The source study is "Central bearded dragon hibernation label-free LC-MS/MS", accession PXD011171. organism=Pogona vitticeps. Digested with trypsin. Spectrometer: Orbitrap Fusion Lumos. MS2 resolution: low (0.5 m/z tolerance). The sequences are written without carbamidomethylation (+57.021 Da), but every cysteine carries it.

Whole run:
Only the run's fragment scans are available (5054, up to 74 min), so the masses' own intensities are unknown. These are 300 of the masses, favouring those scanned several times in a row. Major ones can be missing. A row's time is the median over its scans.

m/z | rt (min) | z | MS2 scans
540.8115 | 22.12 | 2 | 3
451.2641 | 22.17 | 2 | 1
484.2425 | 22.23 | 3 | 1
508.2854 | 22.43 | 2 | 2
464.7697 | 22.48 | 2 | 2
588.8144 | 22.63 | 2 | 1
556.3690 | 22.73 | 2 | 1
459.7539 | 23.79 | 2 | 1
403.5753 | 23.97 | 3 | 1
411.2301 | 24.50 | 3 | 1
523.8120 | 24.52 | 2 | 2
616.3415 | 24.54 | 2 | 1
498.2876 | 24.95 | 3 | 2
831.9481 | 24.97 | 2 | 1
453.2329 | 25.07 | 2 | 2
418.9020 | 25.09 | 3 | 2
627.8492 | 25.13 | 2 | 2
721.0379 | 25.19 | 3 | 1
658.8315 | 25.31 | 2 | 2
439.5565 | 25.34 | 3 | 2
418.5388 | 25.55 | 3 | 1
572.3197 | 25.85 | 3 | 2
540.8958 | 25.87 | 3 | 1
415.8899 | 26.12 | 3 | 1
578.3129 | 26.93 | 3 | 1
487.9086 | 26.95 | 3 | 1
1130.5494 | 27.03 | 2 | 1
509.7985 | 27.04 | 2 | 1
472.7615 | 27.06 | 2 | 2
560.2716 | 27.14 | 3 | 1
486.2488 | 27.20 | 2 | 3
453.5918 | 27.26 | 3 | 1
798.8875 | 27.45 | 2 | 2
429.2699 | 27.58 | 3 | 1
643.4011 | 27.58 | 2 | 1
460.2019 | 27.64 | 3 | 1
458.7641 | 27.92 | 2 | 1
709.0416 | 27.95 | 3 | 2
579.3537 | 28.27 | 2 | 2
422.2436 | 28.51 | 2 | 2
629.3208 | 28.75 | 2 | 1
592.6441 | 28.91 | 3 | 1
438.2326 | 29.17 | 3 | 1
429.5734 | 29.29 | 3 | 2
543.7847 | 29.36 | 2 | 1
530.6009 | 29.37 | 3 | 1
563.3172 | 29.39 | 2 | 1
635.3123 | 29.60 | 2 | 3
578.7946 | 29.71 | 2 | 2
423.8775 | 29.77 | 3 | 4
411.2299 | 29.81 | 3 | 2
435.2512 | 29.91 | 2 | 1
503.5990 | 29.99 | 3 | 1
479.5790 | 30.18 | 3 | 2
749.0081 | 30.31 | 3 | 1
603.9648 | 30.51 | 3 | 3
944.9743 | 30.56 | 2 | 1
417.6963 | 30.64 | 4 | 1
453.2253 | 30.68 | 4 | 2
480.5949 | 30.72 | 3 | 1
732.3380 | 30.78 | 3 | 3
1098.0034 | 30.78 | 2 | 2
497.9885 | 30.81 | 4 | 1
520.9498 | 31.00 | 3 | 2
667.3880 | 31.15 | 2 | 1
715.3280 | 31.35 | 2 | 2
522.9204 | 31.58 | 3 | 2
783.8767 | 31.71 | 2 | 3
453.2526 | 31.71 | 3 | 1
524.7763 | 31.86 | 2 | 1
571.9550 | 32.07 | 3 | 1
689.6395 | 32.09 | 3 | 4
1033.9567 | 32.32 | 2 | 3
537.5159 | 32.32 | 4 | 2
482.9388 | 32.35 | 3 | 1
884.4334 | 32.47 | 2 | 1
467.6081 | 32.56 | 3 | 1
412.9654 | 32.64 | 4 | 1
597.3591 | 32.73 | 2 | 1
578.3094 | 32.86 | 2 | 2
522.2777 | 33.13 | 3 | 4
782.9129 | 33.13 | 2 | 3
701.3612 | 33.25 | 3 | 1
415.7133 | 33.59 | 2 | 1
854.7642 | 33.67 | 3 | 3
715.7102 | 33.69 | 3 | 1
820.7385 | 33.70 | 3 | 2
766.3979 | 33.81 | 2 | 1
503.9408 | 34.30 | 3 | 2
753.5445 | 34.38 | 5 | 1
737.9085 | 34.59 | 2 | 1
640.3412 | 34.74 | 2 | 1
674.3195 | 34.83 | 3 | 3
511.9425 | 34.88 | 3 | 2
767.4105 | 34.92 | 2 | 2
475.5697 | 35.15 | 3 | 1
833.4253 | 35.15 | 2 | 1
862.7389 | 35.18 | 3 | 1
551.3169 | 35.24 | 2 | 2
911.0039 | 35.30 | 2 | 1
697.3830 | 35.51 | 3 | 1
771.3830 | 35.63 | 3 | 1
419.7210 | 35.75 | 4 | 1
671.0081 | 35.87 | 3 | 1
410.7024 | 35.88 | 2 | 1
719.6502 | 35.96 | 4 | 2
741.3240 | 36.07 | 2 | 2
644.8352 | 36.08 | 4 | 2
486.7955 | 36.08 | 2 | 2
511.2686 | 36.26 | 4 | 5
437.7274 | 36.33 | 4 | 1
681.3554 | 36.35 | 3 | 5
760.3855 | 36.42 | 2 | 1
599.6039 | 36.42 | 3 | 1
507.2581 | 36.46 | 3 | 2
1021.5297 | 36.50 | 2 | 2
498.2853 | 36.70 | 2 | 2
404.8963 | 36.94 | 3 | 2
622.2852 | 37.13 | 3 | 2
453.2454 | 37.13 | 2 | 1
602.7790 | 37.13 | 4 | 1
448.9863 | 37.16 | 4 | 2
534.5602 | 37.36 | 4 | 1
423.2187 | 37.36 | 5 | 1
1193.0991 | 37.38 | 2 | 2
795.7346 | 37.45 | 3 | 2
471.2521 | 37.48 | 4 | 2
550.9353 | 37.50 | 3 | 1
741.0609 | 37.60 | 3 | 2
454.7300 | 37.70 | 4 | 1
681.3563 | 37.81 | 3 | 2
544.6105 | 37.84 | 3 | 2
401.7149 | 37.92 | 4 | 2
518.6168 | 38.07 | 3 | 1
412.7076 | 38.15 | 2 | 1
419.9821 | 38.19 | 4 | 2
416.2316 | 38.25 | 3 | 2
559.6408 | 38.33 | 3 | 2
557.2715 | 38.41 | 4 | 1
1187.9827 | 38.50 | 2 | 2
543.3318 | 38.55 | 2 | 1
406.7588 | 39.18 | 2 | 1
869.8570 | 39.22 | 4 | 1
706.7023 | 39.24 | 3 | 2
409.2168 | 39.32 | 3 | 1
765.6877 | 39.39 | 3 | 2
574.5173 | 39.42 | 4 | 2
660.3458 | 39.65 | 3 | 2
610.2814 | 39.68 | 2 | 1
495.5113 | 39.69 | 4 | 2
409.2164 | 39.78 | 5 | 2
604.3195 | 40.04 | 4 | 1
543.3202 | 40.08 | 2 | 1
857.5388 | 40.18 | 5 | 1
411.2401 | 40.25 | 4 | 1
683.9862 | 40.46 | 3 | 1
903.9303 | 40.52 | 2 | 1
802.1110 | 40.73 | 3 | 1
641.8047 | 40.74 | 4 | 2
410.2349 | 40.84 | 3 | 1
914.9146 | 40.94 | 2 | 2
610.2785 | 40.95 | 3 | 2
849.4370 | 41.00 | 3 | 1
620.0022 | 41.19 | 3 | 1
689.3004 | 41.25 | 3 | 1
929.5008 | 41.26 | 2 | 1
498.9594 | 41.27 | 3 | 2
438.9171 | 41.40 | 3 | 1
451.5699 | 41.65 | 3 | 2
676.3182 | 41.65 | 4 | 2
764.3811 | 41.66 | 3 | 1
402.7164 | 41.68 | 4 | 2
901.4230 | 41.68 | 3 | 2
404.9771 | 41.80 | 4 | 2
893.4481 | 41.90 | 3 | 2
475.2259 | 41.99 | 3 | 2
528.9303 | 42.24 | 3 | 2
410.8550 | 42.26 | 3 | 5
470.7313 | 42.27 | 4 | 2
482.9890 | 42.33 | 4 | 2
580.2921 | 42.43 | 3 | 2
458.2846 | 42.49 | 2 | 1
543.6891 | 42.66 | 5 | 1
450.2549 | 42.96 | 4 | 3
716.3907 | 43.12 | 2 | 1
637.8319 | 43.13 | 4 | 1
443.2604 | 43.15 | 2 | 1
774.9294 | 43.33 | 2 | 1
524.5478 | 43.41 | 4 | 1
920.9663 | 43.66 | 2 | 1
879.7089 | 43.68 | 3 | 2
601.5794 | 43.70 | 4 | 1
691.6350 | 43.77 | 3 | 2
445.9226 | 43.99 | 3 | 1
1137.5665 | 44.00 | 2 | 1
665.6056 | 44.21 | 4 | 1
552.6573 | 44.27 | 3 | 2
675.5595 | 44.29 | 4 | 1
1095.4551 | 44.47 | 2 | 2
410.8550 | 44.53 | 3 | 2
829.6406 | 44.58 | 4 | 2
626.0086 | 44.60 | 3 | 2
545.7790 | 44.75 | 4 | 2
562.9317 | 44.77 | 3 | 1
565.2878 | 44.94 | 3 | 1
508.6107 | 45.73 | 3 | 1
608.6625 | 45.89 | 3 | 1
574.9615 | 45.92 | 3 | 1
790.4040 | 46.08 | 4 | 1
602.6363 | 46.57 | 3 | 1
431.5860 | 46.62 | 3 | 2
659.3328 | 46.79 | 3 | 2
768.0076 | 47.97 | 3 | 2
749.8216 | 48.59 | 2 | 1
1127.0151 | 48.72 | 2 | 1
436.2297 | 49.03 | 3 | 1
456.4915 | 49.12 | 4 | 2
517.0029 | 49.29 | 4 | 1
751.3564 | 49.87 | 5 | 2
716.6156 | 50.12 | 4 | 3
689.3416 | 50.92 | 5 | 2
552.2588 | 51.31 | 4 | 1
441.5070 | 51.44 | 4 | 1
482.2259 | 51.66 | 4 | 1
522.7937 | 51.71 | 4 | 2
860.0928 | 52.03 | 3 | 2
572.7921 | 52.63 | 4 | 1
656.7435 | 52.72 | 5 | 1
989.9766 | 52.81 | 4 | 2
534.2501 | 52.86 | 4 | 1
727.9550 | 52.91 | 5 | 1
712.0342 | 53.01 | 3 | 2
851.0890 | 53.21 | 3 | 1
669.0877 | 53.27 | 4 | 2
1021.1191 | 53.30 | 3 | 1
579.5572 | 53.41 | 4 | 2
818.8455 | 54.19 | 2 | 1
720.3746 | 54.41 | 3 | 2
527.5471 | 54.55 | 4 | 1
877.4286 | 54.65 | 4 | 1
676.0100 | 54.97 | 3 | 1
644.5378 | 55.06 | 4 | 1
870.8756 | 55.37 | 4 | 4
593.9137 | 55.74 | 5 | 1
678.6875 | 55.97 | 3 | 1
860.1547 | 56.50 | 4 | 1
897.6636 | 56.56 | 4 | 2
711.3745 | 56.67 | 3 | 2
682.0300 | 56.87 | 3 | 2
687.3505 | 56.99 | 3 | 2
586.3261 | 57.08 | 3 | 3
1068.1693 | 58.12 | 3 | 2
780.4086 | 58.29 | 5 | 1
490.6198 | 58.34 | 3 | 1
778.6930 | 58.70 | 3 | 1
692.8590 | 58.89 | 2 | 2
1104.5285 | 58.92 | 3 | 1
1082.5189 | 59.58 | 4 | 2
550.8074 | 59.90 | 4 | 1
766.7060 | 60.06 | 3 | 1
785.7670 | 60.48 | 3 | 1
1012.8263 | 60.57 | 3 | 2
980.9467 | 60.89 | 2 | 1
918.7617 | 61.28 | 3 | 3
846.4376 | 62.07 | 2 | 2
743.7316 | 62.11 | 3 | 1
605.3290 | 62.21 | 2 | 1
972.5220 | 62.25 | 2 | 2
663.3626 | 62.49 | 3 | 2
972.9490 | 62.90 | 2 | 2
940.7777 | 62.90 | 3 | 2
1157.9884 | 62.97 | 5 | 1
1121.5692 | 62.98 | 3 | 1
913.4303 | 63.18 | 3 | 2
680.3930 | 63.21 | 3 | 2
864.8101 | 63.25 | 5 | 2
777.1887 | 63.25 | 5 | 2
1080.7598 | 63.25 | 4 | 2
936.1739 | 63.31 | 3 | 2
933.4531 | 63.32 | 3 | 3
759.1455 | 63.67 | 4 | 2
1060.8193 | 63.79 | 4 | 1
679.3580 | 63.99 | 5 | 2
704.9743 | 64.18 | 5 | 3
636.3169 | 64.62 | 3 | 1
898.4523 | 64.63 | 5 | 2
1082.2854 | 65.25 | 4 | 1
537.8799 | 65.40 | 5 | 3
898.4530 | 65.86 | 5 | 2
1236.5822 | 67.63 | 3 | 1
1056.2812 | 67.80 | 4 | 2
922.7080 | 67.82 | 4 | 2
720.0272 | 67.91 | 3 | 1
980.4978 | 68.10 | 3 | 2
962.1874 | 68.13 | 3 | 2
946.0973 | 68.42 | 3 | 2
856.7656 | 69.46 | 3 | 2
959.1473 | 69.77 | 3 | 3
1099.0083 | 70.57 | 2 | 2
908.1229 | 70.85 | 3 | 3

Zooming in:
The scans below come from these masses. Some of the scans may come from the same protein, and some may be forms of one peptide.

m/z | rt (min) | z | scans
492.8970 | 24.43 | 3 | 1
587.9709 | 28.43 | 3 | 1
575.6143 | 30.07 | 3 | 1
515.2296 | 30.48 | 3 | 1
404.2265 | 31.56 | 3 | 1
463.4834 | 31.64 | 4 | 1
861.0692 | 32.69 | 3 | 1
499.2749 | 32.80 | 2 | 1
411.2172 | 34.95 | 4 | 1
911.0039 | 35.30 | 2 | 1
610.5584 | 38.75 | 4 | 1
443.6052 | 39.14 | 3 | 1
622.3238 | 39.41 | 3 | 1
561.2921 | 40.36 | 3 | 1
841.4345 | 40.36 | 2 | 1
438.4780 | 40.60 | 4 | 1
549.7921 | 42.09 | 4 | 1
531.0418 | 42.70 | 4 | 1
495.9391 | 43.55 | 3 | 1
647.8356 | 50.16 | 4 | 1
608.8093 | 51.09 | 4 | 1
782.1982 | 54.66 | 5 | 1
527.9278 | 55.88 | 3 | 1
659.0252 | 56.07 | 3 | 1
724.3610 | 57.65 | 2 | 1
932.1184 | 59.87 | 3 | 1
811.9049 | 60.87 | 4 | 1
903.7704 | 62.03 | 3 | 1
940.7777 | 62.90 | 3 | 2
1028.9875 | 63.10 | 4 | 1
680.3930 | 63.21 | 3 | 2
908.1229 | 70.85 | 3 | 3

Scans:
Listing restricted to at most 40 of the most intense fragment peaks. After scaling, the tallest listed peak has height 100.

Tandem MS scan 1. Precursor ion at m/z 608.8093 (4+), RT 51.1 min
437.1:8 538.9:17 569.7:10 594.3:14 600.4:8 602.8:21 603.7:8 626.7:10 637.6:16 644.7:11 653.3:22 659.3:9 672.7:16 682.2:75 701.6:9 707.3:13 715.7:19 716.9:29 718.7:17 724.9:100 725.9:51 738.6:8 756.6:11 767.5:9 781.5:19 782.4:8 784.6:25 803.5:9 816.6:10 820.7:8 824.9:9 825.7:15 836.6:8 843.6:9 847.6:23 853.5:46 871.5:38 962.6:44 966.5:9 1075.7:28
Top candidate: NLHQSGFSLSGTQIDEGIRSASK 90%
Protein: Dihydropyrimidinase-related protein 3 isoform X2 (DPYSL3, A0A6J0USN3)
Annotated peaks: y11++ = 602.8 | y12++ = 653.3 | y7-NH3 = 701.6 | y7 = 718.7 | y14++ = 724.9 | b7-NH3 = 767.5 | y15++ = 781.5 | b7 = 784.6 | y16++ = 824.9 | a8 = 843.6 | y8 = 847.6 | b8-H2O = 853.5 | b8 = 871.5 | y9 = 962.6 | b9-H2O = 966.5 | y10 = 1075.7

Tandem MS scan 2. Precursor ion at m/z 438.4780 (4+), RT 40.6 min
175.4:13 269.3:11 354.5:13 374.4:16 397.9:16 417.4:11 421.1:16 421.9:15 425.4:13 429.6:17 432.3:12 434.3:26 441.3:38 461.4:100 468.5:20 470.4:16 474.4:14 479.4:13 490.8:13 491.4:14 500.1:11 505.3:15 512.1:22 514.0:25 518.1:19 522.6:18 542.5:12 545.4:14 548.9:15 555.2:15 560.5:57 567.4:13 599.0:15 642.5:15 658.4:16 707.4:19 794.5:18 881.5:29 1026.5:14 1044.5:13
Top candidate: AKMHSSEVSSFVSKAR 99%
Protein: Methylglutaconyl-CoA hydratase, mitochondrial isoform X1 (AUH, A0A6J0TXW1)
Annotated peaks: y1 = 175.4 | y6++ = 354.5 | y3 = 374.4 | parent-H2O++++ = 434.3 | y8++ = 441.3 | y4 = 461.4 | b4 or y13-H2O+++ = 468.5 | b9-H2O++ = 470.4 | b9++ = 479.4 | y9++ = 490.8 | b10-H2O++ = 514.0 | y5-H2O = 542.5 | y5 = 560.5 | y11++ = 599.0 | b6 or y12++ = 642.5 | y6 = 707.4 | y7 = 794.5 | y8 = 881.5 | b10 = 1044.5

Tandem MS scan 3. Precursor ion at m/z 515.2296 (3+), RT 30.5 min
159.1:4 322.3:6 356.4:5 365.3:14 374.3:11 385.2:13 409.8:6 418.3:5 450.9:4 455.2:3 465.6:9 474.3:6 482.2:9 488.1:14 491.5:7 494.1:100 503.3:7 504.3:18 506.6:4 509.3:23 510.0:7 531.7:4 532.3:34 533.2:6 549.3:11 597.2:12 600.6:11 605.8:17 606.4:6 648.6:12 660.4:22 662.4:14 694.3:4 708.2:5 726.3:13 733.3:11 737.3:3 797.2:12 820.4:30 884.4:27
Top candidate: HSCPDTDSHRFGK 50% or other 50%
Protein: carnitine O-palmitoyltransferase (CPT1A, A0A6J0STR0), if the peptide is right
Annotated peaks: b3 = 385.2 | b8++ = 450.9 | y8++ = 474.3 | b4 = 482.2 | parent-H2O+++ = 509.3 | y9++ = 531.7 | b5 = 597.2 | y11++ = 660.4

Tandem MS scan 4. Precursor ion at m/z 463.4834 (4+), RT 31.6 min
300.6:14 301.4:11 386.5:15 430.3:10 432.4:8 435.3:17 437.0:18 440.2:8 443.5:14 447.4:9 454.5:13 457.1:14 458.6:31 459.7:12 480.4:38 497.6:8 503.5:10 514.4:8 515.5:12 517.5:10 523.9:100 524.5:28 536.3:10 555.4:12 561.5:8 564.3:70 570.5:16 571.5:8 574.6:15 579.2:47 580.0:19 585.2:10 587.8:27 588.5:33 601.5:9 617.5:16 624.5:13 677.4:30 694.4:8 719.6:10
Top candidate: RYDELQSSSGRDGKPR 90%
Protein: Protein furry homolog isoform X1 (FRY, A0ABM5FWT4)
Annotated peaks: b3 = 435.3 | y8++ = 437.0 | y9++ = 480.4 | y10++ = 523.9 | y5-NH3 = 555.4 | b4 = 564.3 | y11++ = 587.8 | b5 = 677.4

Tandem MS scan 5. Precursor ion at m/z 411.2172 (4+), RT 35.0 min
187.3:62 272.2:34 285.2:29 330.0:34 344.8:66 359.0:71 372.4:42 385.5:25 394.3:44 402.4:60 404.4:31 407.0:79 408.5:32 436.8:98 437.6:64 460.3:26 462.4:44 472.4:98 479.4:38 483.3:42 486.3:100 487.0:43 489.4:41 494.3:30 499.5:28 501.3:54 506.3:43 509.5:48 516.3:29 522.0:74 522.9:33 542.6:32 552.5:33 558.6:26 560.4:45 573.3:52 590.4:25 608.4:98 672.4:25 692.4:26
Top candidate: TIRHAHVGVAVESHE 95%
Protein: GrpE protein homolog 2, mitochondrial (GRPEL2, A0A6J0SQN8)
Annotated peaks: y2 = 285.2 | y7++ = 385.5 | parent-H2O++++ = 407.0 | b7++ = 408.5 | b8++ = 436.8 | b9++ = 486.3 | y4 = 501.3 | b10++ = 522.0

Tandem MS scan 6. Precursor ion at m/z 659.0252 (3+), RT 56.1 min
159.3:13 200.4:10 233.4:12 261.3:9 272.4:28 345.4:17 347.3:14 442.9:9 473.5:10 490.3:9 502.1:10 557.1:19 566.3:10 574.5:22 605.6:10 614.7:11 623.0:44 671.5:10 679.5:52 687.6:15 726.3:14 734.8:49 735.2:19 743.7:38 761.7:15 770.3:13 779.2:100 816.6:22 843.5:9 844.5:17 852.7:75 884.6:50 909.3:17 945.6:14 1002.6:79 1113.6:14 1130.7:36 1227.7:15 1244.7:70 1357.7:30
Top candidate: SALFAQLNQGEEITKGLR 99%
Protein: Adenylyl cyclase-associated protein (CAP2, A0A6J0V8N1)
Annotated peaks: b2 = 159.3 | b3 = 272.4 | y3 = 345.4 | y4 or y8++ = 473.5 | b5 = 490.3 | y9++ = 502.1 | y10++ = 566.3 | y5 = 574.5 | y11++ = 623.0 | y12++ = 679.5 | y6 = 687.6 | y13++ = 743.7 | y14++ = 779.2 | y7 = 816.6 | y15-H2O++ = 843.5 | b16++ = 844.5 | y15++ = 852.7 | y16++ = 909.3 | y8 = 945.6 | y9 = 1002.6 | y10-NH3 = 1113.6 | y10 = 1130.7 | y11-NH3 = 1227.7 | y11 = 1244.7 | y12 = 1357.7

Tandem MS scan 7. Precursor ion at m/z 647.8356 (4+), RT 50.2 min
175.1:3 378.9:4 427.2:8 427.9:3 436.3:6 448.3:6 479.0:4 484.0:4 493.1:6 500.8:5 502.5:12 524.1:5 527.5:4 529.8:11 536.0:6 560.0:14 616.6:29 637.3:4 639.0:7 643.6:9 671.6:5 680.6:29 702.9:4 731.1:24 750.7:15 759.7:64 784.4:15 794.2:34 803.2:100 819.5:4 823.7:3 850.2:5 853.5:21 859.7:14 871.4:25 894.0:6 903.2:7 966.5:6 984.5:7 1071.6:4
Against scan 1, this peptide measures about 156.11 Da heavier. Shared peaks include scan 1's b7 and b8. Shifted by that mass, divided by the ion's charge: scan 1's y11++ to 680.6 (y12++ here), y12++ to 731.1 (y13++ here), y14++ to 803.2 (y15++ here), y15++ to 859.7 (y16++ here), y16++ to 903.2 (y17++ here).
Top candidate: NLHQSGFSLSGTQIDEGIRSASKR 99%
Protein: Dihydropyrimidinase-related protein 3 isoform X2 (DPYSL3, A0A6J0USN3)
Annotated peaks: y1 = 175.1 | b8-H2O++ = 427.2 | b8++ = 436.3 | y9++ = 502.5 | y15-H2O+++ = 529.8 | y10++ = 560.0 | y11++ = 616.6 | b6 = 637.3 | parent-H2O++++ = 643.6 | y12++ = 680.6 | y13++ = 731.1 | y14-H2O++ = 750.7 | y14++ = 759.7 | b7 = 784.4 | y15++ = 803.2 | b8-H2O = 853.5 | y16++ = 859.7 | b8 = 871.4 | y17-H2O++ = 894.0 | y17++ = 903.2 | b9-H2O = 966.5 | b9 = 984.5 | b10 = 1071.6

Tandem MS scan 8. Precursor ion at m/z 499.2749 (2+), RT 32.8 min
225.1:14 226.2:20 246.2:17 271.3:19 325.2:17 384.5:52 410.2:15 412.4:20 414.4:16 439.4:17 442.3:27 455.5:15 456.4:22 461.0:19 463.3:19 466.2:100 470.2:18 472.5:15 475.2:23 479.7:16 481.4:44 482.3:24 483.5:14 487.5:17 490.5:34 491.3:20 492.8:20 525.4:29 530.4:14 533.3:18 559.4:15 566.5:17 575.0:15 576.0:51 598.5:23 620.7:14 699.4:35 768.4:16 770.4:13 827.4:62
Top candidate: GLGATVTGGHK 90%
Protein: Myelin proteolipid protein isoform X1 (PLP1, A0ABM5EVG8)
Annotated peaks: a4 = 271.3 | y9++ = 414.4 | b6-H2O = 481.4 | parent-H2O++ = 490.5 | y6 = 598.5 | y7 = 699.4 | y8 = 770.4 | y9 = 827.4

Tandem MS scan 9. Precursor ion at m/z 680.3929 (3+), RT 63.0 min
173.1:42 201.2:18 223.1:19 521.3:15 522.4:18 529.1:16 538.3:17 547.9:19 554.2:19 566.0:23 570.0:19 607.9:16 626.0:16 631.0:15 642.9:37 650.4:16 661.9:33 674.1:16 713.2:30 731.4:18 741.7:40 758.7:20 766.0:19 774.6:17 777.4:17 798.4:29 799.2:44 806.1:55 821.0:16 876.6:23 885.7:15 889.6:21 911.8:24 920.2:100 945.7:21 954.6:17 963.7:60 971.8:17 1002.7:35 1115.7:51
Top candidate: TVSGVNGPLVILDQVKFPR 99%
Protein: Vacuolar proton pump subunit B (ATP6V1B2, A0A6J0V6W8)
Annotated peaks: a2 = 173.1 | b2 = 201.2 | y15+++ = 566.0 | y10++ or y17-H2O+++ = 607.9 | y12++ = 713.2 | y13++ = 741.7 | y6 = 774.6 | y14++ = 798.4 | y16++ = 876.6 | y7 = 889.6 | y17++ = 920.2 | y8 = 1002.7 | y9 = 1115.7

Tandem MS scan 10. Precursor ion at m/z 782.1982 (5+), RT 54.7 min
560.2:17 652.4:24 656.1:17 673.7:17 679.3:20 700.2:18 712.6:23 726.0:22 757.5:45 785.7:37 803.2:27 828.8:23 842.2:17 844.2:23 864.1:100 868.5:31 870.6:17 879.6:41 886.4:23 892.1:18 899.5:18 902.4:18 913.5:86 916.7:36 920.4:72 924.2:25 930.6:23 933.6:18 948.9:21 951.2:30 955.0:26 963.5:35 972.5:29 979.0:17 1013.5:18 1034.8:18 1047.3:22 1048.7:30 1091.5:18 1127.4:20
Top candidate: no reliable match

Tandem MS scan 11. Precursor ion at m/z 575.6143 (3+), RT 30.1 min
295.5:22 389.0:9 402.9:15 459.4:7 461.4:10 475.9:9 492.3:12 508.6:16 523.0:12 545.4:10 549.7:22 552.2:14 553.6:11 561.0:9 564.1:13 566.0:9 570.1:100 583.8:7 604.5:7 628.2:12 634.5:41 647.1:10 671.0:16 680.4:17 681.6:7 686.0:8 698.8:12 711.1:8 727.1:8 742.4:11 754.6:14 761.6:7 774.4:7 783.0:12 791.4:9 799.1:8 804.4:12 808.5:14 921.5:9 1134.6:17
Top candidate: CGSKAYHLQKSTCGK 99%
Protein: Ribosomal protein L37 (RPL37, A0ABM5FU34)
Annotated peaks: b7++ = 402.9 | b8++ = 459.4 | y8++ = 461.4 | y5 = 552.2 | y11++ = 647.1 | y6 = 680.4 | y12++ = 711.1 | y13++ = 754.6 | b13++ = 761.6 | y14++ = 783.0 | y7-NH3 = 791.4 | b7 = 804.4 | y7 = 808.5 | y8 = 921.5

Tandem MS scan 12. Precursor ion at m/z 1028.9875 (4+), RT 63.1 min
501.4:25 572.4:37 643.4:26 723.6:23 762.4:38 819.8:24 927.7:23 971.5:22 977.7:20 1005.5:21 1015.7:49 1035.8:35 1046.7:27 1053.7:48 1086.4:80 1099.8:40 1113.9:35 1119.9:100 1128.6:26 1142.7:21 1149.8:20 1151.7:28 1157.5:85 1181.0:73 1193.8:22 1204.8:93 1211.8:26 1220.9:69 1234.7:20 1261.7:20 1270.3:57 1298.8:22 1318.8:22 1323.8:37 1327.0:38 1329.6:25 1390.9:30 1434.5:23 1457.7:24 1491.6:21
Top candidate: LSNGSIDSNDENSQLVELQELLEKQNYEMTQMKER 90%
Protein: Liprin-alpha-2 isoform X1 (PPFIA2, A0ABM5GFI0)
Annotated peaks: b6 = 572.4 | y22+++ = 927.7 | y16++ = 1035.8 | y17++ = 1099.8 | y27+++ = 1113.9 | y19-H2O++ = 1211.8 | y19++ = 1220.9 | y20++ = 1270.3 | y21++ = 1327.0 | y10 = 1329.6 | y22++ = 1390.9 | y23++ = 1434.5 | y11 = 1457.7 | y24++ = 1491.6

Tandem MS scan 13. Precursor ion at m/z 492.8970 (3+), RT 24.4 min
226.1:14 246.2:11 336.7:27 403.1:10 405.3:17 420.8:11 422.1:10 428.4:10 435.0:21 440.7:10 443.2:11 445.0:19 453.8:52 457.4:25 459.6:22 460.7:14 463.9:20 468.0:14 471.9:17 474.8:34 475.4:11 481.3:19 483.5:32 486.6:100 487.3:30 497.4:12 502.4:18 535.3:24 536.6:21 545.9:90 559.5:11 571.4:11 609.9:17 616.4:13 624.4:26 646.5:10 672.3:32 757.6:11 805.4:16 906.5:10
Top candidate: SGNKPSPHHCEAR 99%
Protein: Ataxin-1 isoform X1 (ATXN1, A0ABM5GAU0)
Annotated peaks: y2 = 246.2 | y5++ = 336.7 | b8++ = 403.1 | y6++ = 405.3 | y7++ = 453.8 | b9++ = 471.9 | y8++ = 497.4 | y4 = 535.3 | y9++ = 545.9 | b6 = 571.4 | y10++ = 609.9 | b11++ = 616.4 | y5 = 672.3 | b8 = 805.4 | y7 = 906.5

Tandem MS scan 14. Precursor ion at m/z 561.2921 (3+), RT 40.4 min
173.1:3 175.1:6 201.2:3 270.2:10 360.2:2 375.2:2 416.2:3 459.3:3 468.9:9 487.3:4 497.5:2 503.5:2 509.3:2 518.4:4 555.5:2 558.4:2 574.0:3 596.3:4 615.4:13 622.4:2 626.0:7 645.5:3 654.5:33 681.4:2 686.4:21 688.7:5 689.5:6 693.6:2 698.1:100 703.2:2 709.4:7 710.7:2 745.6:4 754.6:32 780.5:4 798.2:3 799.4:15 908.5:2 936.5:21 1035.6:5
Top candidate: SSLSGSQVHLAGAAGSPR 99%
Protein: Proline-rich transmembrane protein 2 isoform X1 (PRRT2, A0A6J0U1L7)
Annotated peaks: b3-H2O = 270.2 | b4 = 375.2 | y4 = 416.2 | y10++ = 468.9 | y5 = 487.3 | y11++ = 518.4 | y6 = 558.4 | y7 = 615.4 | y13++ = 626.0 | y14++ = 654.5 | y8 = 686.4 | y15++ = 698.1 | y16++ or b17++ = 754.6 | y17++ = 798.2 | y9 = 799.4 | y10 = 936.5 | y11 = 1035.6

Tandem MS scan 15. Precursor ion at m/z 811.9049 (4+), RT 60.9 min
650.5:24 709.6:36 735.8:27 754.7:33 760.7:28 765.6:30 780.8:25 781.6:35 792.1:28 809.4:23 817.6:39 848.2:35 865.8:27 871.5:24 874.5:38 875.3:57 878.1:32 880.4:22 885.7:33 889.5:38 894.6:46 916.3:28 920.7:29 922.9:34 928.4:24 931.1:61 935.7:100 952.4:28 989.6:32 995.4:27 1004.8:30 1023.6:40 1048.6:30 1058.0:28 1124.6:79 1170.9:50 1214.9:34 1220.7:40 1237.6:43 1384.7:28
Top candidate: SVQNHNNKAVNEALNNLFITEEDYQALR 90%
Protein: Clathrin heavy chain (CLTC, A0A6J0T6F1)
Annotated peaks: y5 = 650.5 | b14++ = 760.7 | y6 = 765.6 | b15++ = 817.6 | b16++ = 874.5 | y7 = 894.6 | b17++ = 931.1 | b18++ = 1004.8 | y8 = 1023.6 | y9 = 1124.6 | y10 = 1237.6 | y11 = 1384.7

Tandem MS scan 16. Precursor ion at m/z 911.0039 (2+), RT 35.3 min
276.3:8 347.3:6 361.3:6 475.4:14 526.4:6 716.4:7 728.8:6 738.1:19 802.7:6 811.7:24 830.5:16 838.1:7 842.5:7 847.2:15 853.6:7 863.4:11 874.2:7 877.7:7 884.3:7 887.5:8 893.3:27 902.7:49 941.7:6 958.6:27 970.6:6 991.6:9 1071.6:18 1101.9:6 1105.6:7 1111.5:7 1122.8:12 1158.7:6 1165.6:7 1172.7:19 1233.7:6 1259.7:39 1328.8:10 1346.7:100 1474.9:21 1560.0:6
Top candidate: KAFKSSTIQNQQVVSR 99%
Protein: Wiskott-Aldrich syndrome protein family member (LOC110074267, A0ABM5EVC0)
Annotated peaks: b3 = 347.3 | y3 = 361.3 | b4 = 475.4 | y6 = 716.4 | y13-H2O++ = 728.8 | y13++ = 738.1 | y14++ = 811.7 | y7 = 830.5 | y15-H2O++ = 838.1 | y15++ = 847.2 | b8 = 863.4 | y8 = 958.6 | b9 = 991.6 | y9 = 1071.6 | b10 = 1105.6 | y10 = 1172.7 | b11 = 1233.7 | y11 = 1259.7 | y12-H2O = 1328.8 | y12 = 1346.7 | y13 = 1474.9 | b14 = 1560.0

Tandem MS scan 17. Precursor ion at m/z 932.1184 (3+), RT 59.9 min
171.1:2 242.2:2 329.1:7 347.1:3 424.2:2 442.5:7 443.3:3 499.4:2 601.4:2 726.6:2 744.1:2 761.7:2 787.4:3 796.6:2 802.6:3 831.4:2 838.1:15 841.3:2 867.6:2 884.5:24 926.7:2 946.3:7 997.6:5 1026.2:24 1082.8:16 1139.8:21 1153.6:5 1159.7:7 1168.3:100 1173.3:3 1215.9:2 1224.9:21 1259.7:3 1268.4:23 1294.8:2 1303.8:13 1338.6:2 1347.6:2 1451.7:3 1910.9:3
Top candidate: TSASIGNLCTDARMYGVLPWNASPGR 99%
Protein: Myelin proteolipid protein isoform X1 (PLP1, A0ABM5EVG8)
Annotated peaks: b2-H2O = 171.1 | b3-H2O = 242.2 | b4 = 347.1 | y6 = 601.4 | y7 = 787.4 | y14++ = 802.6 | y15++ = 838.1 | y8 = 884.5 | y17++ = 946.3 | y9 = 997.6 | y18++ = 1026.2 | y19++ = 1082.8 | y20++ = 1139.8 | y11 = 1153.6 | y21++ = 1168.3 | y22++ or b23-H2O++ = 1224.9 | y23++ = 1268.4 | y24-H2O++ = 1294.8 | y24++ = 1303.8 | b13 = 1347.6 | b18 = 1910.9

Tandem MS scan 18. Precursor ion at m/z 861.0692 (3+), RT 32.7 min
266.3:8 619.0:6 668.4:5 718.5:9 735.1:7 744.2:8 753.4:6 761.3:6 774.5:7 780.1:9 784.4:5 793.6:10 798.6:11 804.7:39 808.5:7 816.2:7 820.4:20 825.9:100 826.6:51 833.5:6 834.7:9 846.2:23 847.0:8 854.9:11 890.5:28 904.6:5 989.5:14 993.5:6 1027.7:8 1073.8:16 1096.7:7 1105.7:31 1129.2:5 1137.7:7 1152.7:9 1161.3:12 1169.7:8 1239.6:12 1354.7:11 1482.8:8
Top candidate: unidentified

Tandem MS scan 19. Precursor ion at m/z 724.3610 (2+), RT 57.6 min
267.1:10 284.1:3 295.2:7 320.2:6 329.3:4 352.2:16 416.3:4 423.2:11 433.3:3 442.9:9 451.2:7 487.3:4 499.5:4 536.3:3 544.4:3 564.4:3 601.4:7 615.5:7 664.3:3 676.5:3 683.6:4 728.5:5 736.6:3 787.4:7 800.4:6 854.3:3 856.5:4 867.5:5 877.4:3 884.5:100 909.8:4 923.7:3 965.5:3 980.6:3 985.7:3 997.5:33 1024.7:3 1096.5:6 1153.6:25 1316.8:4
Compared with scan 17, the neutral mass is about 1346.63 Da lighter. Shared peaks include scan 17's y6, y7, y8, y9 and y11. Shifted by that mass: that scan's b18 to 564.4 (b5 here).
Top candidate: MYGVLPWNASPGR 99%
Protein: Myelin proteolipid protein isoform X1 (PLP1, A0ABM5EVG8)
Annotated peaks: a2 = 267.1 | b2 = 295.2 | y3 = 329.3 | b3 = 352.2 | y4 = 416.3 | a4 = 423.2 | b4-H2O = 433.3 | y8++ = 442.9 | b4 = 451.2 | y5 = 487.3 | y9++ = 499.5 | a5 = 536.3 | b5 = 564.4 | y6 = 601.4 | y7 = 787.4 | y8-NH3 = 867.5 | y8 = 884.5 | y9-NH3 = 980.6 | y9 = 997.5 | y10 = 1096.5 | y11 = 1153.6 | y12 = 1316.8

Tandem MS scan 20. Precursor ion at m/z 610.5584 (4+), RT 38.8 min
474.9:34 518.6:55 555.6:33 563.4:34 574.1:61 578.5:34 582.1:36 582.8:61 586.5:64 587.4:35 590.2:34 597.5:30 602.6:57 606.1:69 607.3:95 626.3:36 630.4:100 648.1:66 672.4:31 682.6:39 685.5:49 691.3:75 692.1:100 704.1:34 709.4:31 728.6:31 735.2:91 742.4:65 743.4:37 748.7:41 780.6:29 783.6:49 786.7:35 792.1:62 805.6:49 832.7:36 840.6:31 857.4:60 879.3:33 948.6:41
Top candidate: SRPSSDLNNSSMQSPAHLKVQR 90%
Protein: non-specific serine/threonine protein kinase (MARK1, A0A6J0T0Q4)
Annotated peaks: b6 = 630.4 | y11++ = 648.1 | y12++ = 691.3 | y13++ = 735.2 | y6 = 780.6 | y14++ = 792.1 | b8 = 857.4 | y8 = 948.6

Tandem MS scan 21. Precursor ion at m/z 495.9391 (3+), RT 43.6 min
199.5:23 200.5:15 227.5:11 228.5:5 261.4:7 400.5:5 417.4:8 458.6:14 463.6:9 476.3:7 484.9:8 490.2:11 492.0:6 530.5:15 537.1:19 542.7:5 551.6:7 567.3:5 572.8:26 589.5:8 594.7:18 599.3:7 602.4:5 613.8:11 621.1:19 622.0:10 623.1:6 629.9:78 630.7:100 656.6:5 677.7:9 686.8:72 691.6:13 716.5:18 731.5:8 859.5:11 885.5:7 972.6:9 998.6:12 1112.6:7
Top candidate: NLDAGGNKSVLLER 98%
Protein: Scaffold attachment factor B2-like isoform X1 (LOC110079238, A0ABM5EM94)
Annotated peaks: y3 = 417.4 | parent-H2O+++ = 490.2 | y4 = 530.5 | y10++ = 537.1 | y11++ = 572.8 | y12-H2O++ = 621.1 | y12++ = 629.9 | b13++ = 656.6 | y13-H2O++ = 677.7 | y13++ = 686.8 | y6 = 716.5

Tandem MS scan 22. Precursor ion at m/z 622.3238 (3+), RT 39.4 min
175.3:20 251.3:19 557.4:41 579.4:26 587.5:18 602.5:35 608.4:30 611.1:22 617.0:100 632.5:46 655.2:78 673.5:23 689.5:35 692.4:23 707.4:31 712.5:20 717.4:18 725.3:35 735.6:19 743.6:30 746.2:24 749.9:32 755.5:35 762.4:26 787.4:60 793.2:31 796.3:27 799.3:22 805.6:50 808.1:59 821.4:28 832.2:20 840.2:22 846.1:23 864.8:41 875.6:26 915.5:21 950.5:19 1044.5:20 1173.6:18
Top candidate: HLEAQLEEKNQELQR 99%
Protein: Liprin-alpha-2 isoform X1 (PPFIA2, A0ABM5GFI0)
Annotated peaks: y1 = 175.3 | b2 = 251.3 | b5 = 579.4 | y9++ = 587.5 | y5 = 673.5 | b6 = 692.4 | b12++ = 725.3 | y12++ = 743.6 | y6 = 787.4 | y13++ = 808.1 | b7 = 821.4 | b14++ = 846.1 | y14++ = 864.8 | y7 = 915.5 | b8 = 950.5 | y8 = 1044.5 | y9 = 1173.6

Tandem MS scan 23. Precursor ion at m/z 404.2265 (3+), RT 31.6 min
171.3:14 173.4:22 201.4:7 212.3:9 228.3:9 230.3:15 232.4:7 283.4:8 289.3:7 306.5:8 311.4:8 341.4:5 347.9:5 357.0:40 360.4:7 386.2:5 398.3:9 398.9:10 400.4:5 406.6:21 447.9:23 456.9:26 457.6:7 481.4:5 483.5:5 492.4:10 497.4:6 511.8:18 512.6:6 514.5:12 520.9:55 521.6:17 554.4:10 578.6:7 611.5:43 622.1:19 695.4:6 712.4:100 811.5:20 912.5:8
Against scan 8, the neutral mass is about 213.12 Da heavier. Moved by the same mass, divided by the ion's charge: that scan's y6 to 811.5 (y8 here), y7 to 912.5 (y9 here), y9++ to 520.9 (y11++ here).
Top candidate: GLGATVTGGHKGR 99%
Protein: Myelin proteolipid protein isoform X1 (PLP1, A0ABM5EVG8)
Annotated peaks: b2 = 171.3 | b3 = 228.3 | y6++ = 306.5 | y7++ = 357.0 | y3 = 360.4 | b5 = 400.4 | y8++ = 406.6 | y9-H2O++ = 447.9 | y9++ = 456.9 | y10-H2O++ = 483.5 | y10++ = 492.4 | y4 = 497.4 | y11++ = 520.9 | y5 = 554.4 | y6 = 611.5 | y7-NH3 = 695.4 | y7 = 712.4 | y8 = 811.5 | y9 = 912.5

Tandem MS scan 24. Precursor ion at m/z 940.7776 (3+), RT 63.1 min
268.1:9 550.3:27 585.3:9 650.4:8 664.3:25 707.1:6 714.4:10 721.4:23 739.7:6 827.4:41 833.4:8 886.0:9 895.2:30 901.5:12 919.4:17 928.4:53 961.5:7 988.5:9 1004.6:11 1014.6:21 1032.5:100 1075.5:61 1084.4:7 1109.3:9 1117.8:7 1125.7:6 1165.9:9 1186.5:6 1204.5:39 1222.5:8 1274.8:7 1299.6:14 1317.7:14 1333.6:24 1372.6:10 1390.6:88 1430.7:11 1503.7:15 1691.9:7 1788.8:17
Top candidate: AKYDGGEPTIPSTIGEEFTYNPFMR 99%
Protein: Hydroxyacylglutathione hydrolase, mitochondrial (HAGH, A0A6J0UNH7)
Annotated peaks: b5++ = 268.1 | y4 = 550.3 | b13-H2O++ = 650.4 | y5 = 664.3 | b14-H2O++ = 707.1 | b7 = 721.4 | y6 = 827.4 | y15-H2O++ = 886.0 | y15++ = 895.2 | b9-H2O = 901.5 | b9 = 919.4 | y7 = 928.4 | b19-H2O++ = 988.5 | a10 = 1004.6 | b10-H2O = 1014.6 | b10 = 1032.5 | y8 = 1075.5 | y9-H2O = 1186.5 | y9 = 1204.5 | b13-H2O = 1299.6 | b13 = 1317.7 | y10 = 1333.6 | y11-H2O = 1372.6 | y11 = 1390.6 | b14 = 1430.7 | y12 = 1503.7 | y14 = 1691.9 | y15 = 1788.8

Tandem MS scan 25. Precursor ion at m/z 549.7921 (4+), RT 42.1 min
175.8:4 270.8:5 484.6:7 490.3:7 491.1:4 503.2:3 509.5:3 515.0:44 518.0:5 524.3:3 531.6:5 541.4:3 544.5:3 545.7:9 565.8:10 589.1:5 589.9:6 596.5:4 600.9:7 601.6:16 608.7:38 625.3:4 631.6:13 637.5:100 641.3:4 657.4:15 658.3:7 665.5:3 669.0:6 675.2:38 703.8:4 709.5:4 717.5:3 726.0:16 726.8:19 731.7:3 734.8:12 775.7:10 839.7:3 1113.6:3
Top candidate: SSLSGSQVHLAGAAGSPRASLSR 90%
Protein: Proline-rich transmembrane protein 2 isoform X1 (PRRT2, A0A6J0U1L7)
Annotated peaks: y12++ = 565.8 | y13++ = 600.9 | y14++ = 657.4 | y22+++ = 703.8 | y15++ = 726.0 | y16++ = 775.7 | y17++ = 839.7

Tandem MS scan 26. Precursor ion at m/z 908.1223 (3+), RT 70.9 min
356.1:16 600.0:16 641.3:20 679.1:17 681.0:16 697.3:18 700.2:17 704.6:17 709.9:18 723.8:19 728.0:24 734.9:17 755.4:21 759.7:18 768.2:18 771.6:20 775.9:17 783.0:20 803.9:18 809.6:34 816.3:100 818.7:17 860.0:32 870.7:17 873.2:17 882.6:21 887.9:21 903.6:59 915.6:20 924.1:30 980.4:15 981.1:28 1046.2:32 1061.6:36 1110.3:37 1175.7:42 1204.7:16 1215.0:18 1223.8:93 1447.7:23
Top candidate: IYPEEMIQTGISAIDGMNSIARGQK 99%
Protein: Vacuolar proton pump subunit B (ATP6V1B2, A0A6J0V6W8)
Annotated peaks: b3-H2O = 356.1 | y13++ = 681.0 | y7 = 759.7 | y16++ = 809.6 | y23+++ = 816.3 | y17++ or b16++ = 860.0 | y24+++ = 870.7 | y18++ = 924.1 | y19++ = 980.4 | y20++ = 1046.2 | y10 = 1061.6 | y21++ = 1110.3 | y23++ = 1223.8 | y14 = 1447.7

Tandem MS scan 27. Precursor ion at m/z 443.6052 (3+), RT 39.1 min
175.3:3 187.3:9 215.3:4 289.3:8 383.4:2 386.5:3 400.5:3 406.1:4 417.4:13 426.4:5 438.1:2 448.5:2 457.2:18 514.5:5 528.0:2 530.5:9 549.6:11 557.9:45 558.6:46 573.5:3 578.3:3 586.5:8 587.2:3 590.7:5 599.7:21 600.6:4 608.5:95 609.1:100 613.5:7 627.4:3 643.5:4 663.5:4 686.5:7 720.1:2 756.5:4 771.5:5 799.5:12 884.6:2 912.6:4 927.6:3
Top candidate: ITSDRLLIKGGR 99%
Protein: Dihydropyrimidinase-related protein 3 isoform X2 (DPYSL3, A0A6J0USN3)
Annotated peaks: y1 = 175.3 | a2 = 187.3 | y3 = 289.3 | y4 = 417.4 | y8++ or b8++ = 457.2 | y9++ = 514.5 | y5 = 530.5 | b10++ = 549.6 | y10++ = 557.9 | b5 = 573.5 | y11-H2O++ = 599.7 | y11++ = 608.5 | y6 = 643.5 | b6 = 686.5 | y7 = 756.5 | b7 = 799.5

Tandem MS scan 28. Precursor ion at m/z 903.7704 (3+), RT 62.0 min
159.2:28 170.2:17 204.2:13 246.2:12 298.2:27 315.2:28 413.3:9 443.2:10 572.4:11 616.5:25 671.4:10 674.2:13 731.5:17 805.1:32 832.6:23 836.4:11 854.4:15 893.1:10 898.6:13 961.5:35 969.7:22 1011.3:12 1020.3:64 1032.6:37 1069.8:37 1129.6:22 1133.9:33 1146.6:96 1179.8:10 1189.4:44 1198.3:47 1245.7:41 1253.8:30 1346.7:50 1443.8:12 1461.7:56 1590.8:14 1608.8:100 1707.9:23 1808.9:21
Top candidate: WQQEVTETVFDTVNAETDKIEAR 99%
Protein: G protein-coupled receptor kinase (GRK2, A0A6J0ULQ5)
Annotated peaks: Imm-W = 159.2 | y2 = 246.2 | b2-NH3 = 298.2 | b2 = 315.2 | b3 = 443.2 | b4 = 572.4 | y5 = 616.5 | b5 = 671.4 | y12++ = 674.2 | y6 = 731.5 | y14++ = 805.1 | y7 = 832.6 | y15++ = 854.4 | y8 = 961.5 | y17++ = 969.7 | y18-H2O++ = 1011.3 | y18++ = 1020.3 | y9 = 1032.6 | y19++ = 1069.8 | y10-NH3 = 1129.6 | y20++ = 1133.9 | y10 = 1146.6 | y21++ = 1198.3 | y11 = 1245.7 | y12 = 1346.7 | y13-H2O = 1443.8 | y13 = 1461.7 | y14-H2O = 1590.8 | y14 = 1608.8 | y15 = 1707.9 | y16 = 1808.9

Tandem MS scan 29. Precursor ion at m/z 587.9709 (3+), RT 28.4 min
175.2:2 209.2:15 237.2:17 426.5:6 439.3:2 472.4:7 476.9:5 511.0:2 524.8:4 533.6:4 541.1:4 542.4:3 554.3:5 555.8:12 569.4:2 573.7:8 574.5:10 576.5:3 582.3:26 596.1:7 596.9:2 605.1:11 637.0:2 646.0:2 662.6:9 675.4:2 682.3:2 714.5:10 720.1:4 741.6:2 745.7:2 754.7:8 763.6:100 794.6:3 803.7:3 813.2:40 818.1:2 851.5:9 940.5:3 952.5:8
Top candidate: HVSDDQKTHKNPSLR 99%
Protein: Adenylyl cyclase-associated protein (CAP2, A0A6J0V8N1)
Annotated peaks: y1 = 175.2 | a2 = 209.2 | b2 = 237.2 | y7++ = 426.5 | b4 = 439.3 | y4 = 472.4 | y8++ = 476.9 | b9++ = 524.8 | y9++ = 541.1 | b5 = 554.3 | y5-NH3 = 569.4 | parent-H2O+++ = 582.3 | y10++ = 605.1 | b11-H2O++ = 637.0 | y11++ = 662.6 | b6 = 682.3 | y6 = 714.5 | y12++ = 720.1 | y13-H2O++ = 754.7 | y13++ = 763.6 | b14++ = 794.6 | y14++ = 813.2 | y7 = 851.5 | y8 = 952.5

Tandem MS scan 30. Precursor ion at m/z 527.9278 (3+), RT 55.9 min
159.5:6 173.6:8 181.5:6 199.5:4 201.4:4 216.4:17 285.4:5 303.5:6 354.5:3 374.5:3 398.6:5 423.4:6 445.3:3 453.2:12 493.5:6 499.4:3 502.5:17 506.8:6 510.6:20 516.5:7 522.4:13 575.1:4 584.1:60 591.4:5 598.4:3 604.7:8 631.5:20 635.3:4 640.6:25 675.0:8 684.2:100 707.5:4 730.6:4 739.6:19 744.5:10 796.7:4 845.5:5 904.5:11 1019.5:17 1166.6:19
Top candidate: SQSIFDCLEGAAKR 99%
Protein: U5 small nuclear ribonucleoprotein TSSC4 (TSSC4, A0A6J0TAB8)
Annotated peaks: b2 = 216.4 | y3 = 374.5 | y4 = 445.3 | y8++ = 453.2 | y13+++ = 499.4 | y5 = 502.5 | y9++ = 510.6 | parent-H2O+++ = 522.4 | y10-H2O++ = 575.1 | y10++ = 584.1 | b11++ = 604.7 | y6 = 631.5 | y11++ or b12++ = 640.6 | y12-H2O++ = 675.0 | y12++ = 684.2 | y7 = 744.5 | y8 = 904.5 | y9 = 1019.5 | y10 = 1166.6

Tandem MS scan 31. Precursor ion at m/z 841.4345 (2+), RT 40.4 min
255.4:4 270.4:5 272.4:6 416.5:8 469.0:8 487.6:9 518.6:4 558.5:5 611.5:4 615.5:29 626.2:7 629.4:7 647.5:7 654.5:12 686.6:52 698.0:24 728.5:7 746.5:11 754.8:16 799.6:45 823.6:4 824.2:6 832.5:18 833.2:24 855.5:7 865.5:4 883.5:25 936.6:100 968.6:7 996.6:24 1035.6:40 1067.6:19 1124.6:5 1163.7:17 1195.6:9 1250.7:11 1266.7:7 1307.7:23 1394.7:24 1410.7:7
Same neutral mass as scan 14, in a different charge state and at about the same time. Shared peaks include scan 14's y9, y10, y10++, y11, y11++, y13++, y14++ and y15++.
Top candidate: SSLSGSQVHLAGAAGSPR 99%
Protein: Proline-rich transmembrane protein 2 isoform X1 (PRRT2, A0A6J0U1L7)
Annotated peaks: b3-H2O = 270.4 | y2 = 272.4 | y4 = 416.5 | y10++ = 469.0 | y11++ = 518.6 | y6 = 558.5 | y7 = 615.5 | y13++ = 626.2 | b7-H2O = 629.4 | b7 = 647.5 | y14++ = 654.5 | y8 = 686.6 | y15++ = 698.0 | b8-H2O = 728.5 | b8 = 746.5 | y16++ or b17++ = 754.8 | y9 = 799.6 | parent-H2O++ = 832.5 | a9 = 855.5 | b9-H2O = 865.5 | b9 = 883.5 | y10 = 936.6 | a10 = 968.6 | b10 = 996.6 | y11 = 1035.6 | b11 = 1067.6 | b12 = 1124.6 | y12 = 1163.7 | b13 = 1195.6 | y13 = 1250.7 | b14 = 1266.7 | y14 = 1307.7 | y15 = 1394.7 | b16 = 1410.7

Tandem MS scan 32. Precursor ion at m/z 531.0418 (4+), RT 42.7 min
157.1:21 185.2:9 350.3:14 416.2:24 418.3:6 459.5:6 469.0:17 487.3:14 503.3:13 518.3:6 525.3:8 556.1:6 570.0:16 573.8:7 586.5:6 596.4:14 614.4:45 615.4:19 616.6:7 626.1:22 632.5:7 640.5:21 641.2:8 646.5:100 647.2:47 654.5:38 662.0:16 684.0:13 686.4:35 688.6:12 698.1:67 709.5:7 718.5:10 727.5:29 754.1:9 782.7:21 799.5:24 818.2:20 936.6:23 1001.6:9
Compared with scan 14, this peptide measures about 439.28 Da heavier. Shared peaks include that scan's y8, y9, y10, y10++, y11++, y13++, y14++ and y15++.
Top candidate: AIVRSSLSGSQVHLAGAAGSPR 99%
Protein: Proline-rich transmembrane protein 2 isoform X1 (PRRT2, A0A6J0U1L7)
Annotated peaks: a2 or y1-H2O = 157.1 | b2 = 185.2 | y4 = 416.2 | y10++ = 469.0 | y5 = 487.3 | y16+++ or b15+++ = 503.3 | y11++ = 518.3 | a6 = 586.5 | b6-H2O = 596.4 | b6 = 614.4 | y7 = 615.4 | y7 iso1 = 616.6 | y13++ = 626.1 | y20+++ = 646.5 | y14++ = 654.5 | b13++ = 662.0 | y8 = 686.4 | y15++ = 698.1 | b14++ = 718.5 | b7 = 727.5 | b15++ = 754.1 | b16++ = 782.7 | y9 = 799.5 | b17++ = 818.2 | y10 = 936.6

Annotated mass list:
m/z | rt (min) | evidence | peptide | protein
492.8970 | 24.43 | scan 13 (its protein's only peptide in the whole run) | SGNKPSPHHCEAR | ATXN1 (rests on one peptide)
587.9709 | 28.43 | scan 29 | HVSDDQKTHKNPSLR | CAP2
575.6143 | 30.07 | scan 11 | CGSKAYHLQKSTCGK | RPL37
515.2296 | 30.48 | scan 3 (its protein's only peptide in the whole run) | HSCPDTDSHRFGK (uncertain) | CPT1A, if the peptide is right (rests on one peptide)
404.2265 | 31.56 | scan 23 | GLGATVTGGHKGR | PLP1
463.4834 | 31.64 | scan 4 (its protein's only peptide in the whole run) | RYDELQSSSGRDGKPR | FRY (rests on one peptide)
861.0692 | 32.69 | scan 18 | unassigned | -
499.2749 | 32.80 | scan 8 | GLGATVTGGHK | PLP1
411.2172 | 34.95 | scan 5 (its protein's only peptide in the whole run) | TIRHAHVGVAVESHE | GRPEL2 (rests on one peptide)
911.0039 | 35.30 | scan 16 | KAFKSSTIQNQQVVSR | Wiskott-Aldrich syndrome protein family member (A0ABM5EVC0)
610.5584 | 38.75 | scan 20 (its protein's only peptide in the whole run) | SRPSSDLNNSSMQSPAHLKVQR | MARK1 (rests on one peptide)
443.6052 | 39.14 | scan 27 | ITSDRLLIKGGR | DPYSL3
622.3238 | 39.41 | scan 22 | HLEAQLEEKNQELQR | PPFIA2
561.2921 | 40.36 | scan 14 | SSLSGSQVHLAGAAGSPR | PRRT2
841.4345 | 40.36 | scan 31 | SSLSGSQVHLAGAAGSPR | PRRT2
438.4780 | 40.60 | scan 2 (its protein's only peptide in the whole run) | AKMHSSEVSSFVSKAR | AUH (rests on one peptide)
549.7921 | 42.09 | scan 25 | SSLSGSQVHLAGAAGSPRASLSR | PRRT2
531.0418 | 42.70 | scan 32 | AIVRSSLSGSQVHLAGAAGSPR | PRRT2
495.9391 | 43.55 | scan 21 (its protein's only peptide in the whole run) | NLDAGGNKSVLLER | Scaffold attachment factor B2-like isoform X1 (A0ABM5EM94) (rests on one peptide)
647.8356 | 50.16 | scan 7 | NLHQSGFSLSGTQIDEGIRSASKR | DPYSL3
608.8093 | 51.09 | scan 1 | NLHQSGFSLSGTQIDEGIRSASK | DPYSL3
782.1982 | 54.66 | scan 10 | unassigned | -
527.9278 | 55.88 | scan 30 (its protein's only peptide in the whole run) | SQSIFDCLEGAAKR | TSSC4 (rests on one peptide)
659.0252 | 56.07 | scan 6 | SALFAQLNQGEEITKGLR | CAP2
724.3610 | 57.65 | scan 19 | MYGVLPWNASPGR | PLP1
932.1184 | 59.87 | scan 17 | TSASIGNLCTDARMYGVLPWNASPGR | PLP1
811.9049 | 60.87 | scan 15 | SVQNHNNKAVNEALNNLFITEEDYQALR | CLTC
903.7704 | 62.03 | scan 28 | WQQEVTETVFDTVNAETDKIEAR | GRK2
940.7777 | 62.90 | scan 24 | AKYDGGEPTIPSTIGEEFTYNPFMR | HAGH
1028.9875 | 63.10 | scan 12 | LSNGSIDSNDENSQLVELQELLEKQNYEMTQMKER | PPFIA2
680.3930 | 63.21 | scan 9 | TVSGVNGPLVILDQVKFPR | ATP6V1B2
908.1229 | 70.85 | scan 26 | IYPEEMIQTGISAIDGMNSIARGQK | ATP6V1B2

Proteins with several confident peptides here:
- Scans 1, 7 and 27: 3 peptides of Dihydropyrimidinase-related protein 3 isoform X2 (DPYSL3, A0A6J0USN3). These scans cover residues 14-25 and 534-557 of its 572 residues.
- Scans 6 and 29: 2 peptides of Adenylyl cyclase-associated protein (CAP2, A0A6J0V8N1). These scans cover residues 265-297 of its 481 residues.
- Scans 8, 17, 19 and 23: 4 peptides of Myelin proteolipid protein isoform X1 (PLP1, A0ABM5EVG8). These scans cover residues 148-160 and 229-254 of its 313 residues.
- Scans 9 and 26: 2 peptides of Vacuolar proton pump subunit B (ATP6V1B2, A0A6J0V6W8). These scans cover residues 45-63 and 160-184 of its 508 residues.
- Scans 12 and 22: 2 peptides of Liprin-alpha-2 isoform X1 (PPFIA2, A0ABM5GFI0). These scans cover residues 259-293 and 468-482 of its 1312 residues.
- Scans 14, 25, 31 and 32: 3 peptides of Proline-rich transmembrane protein 2 isoform X1 (PRRT2, A0A6J0U1L7). These scans cover residues 197-223 of its 314 residues.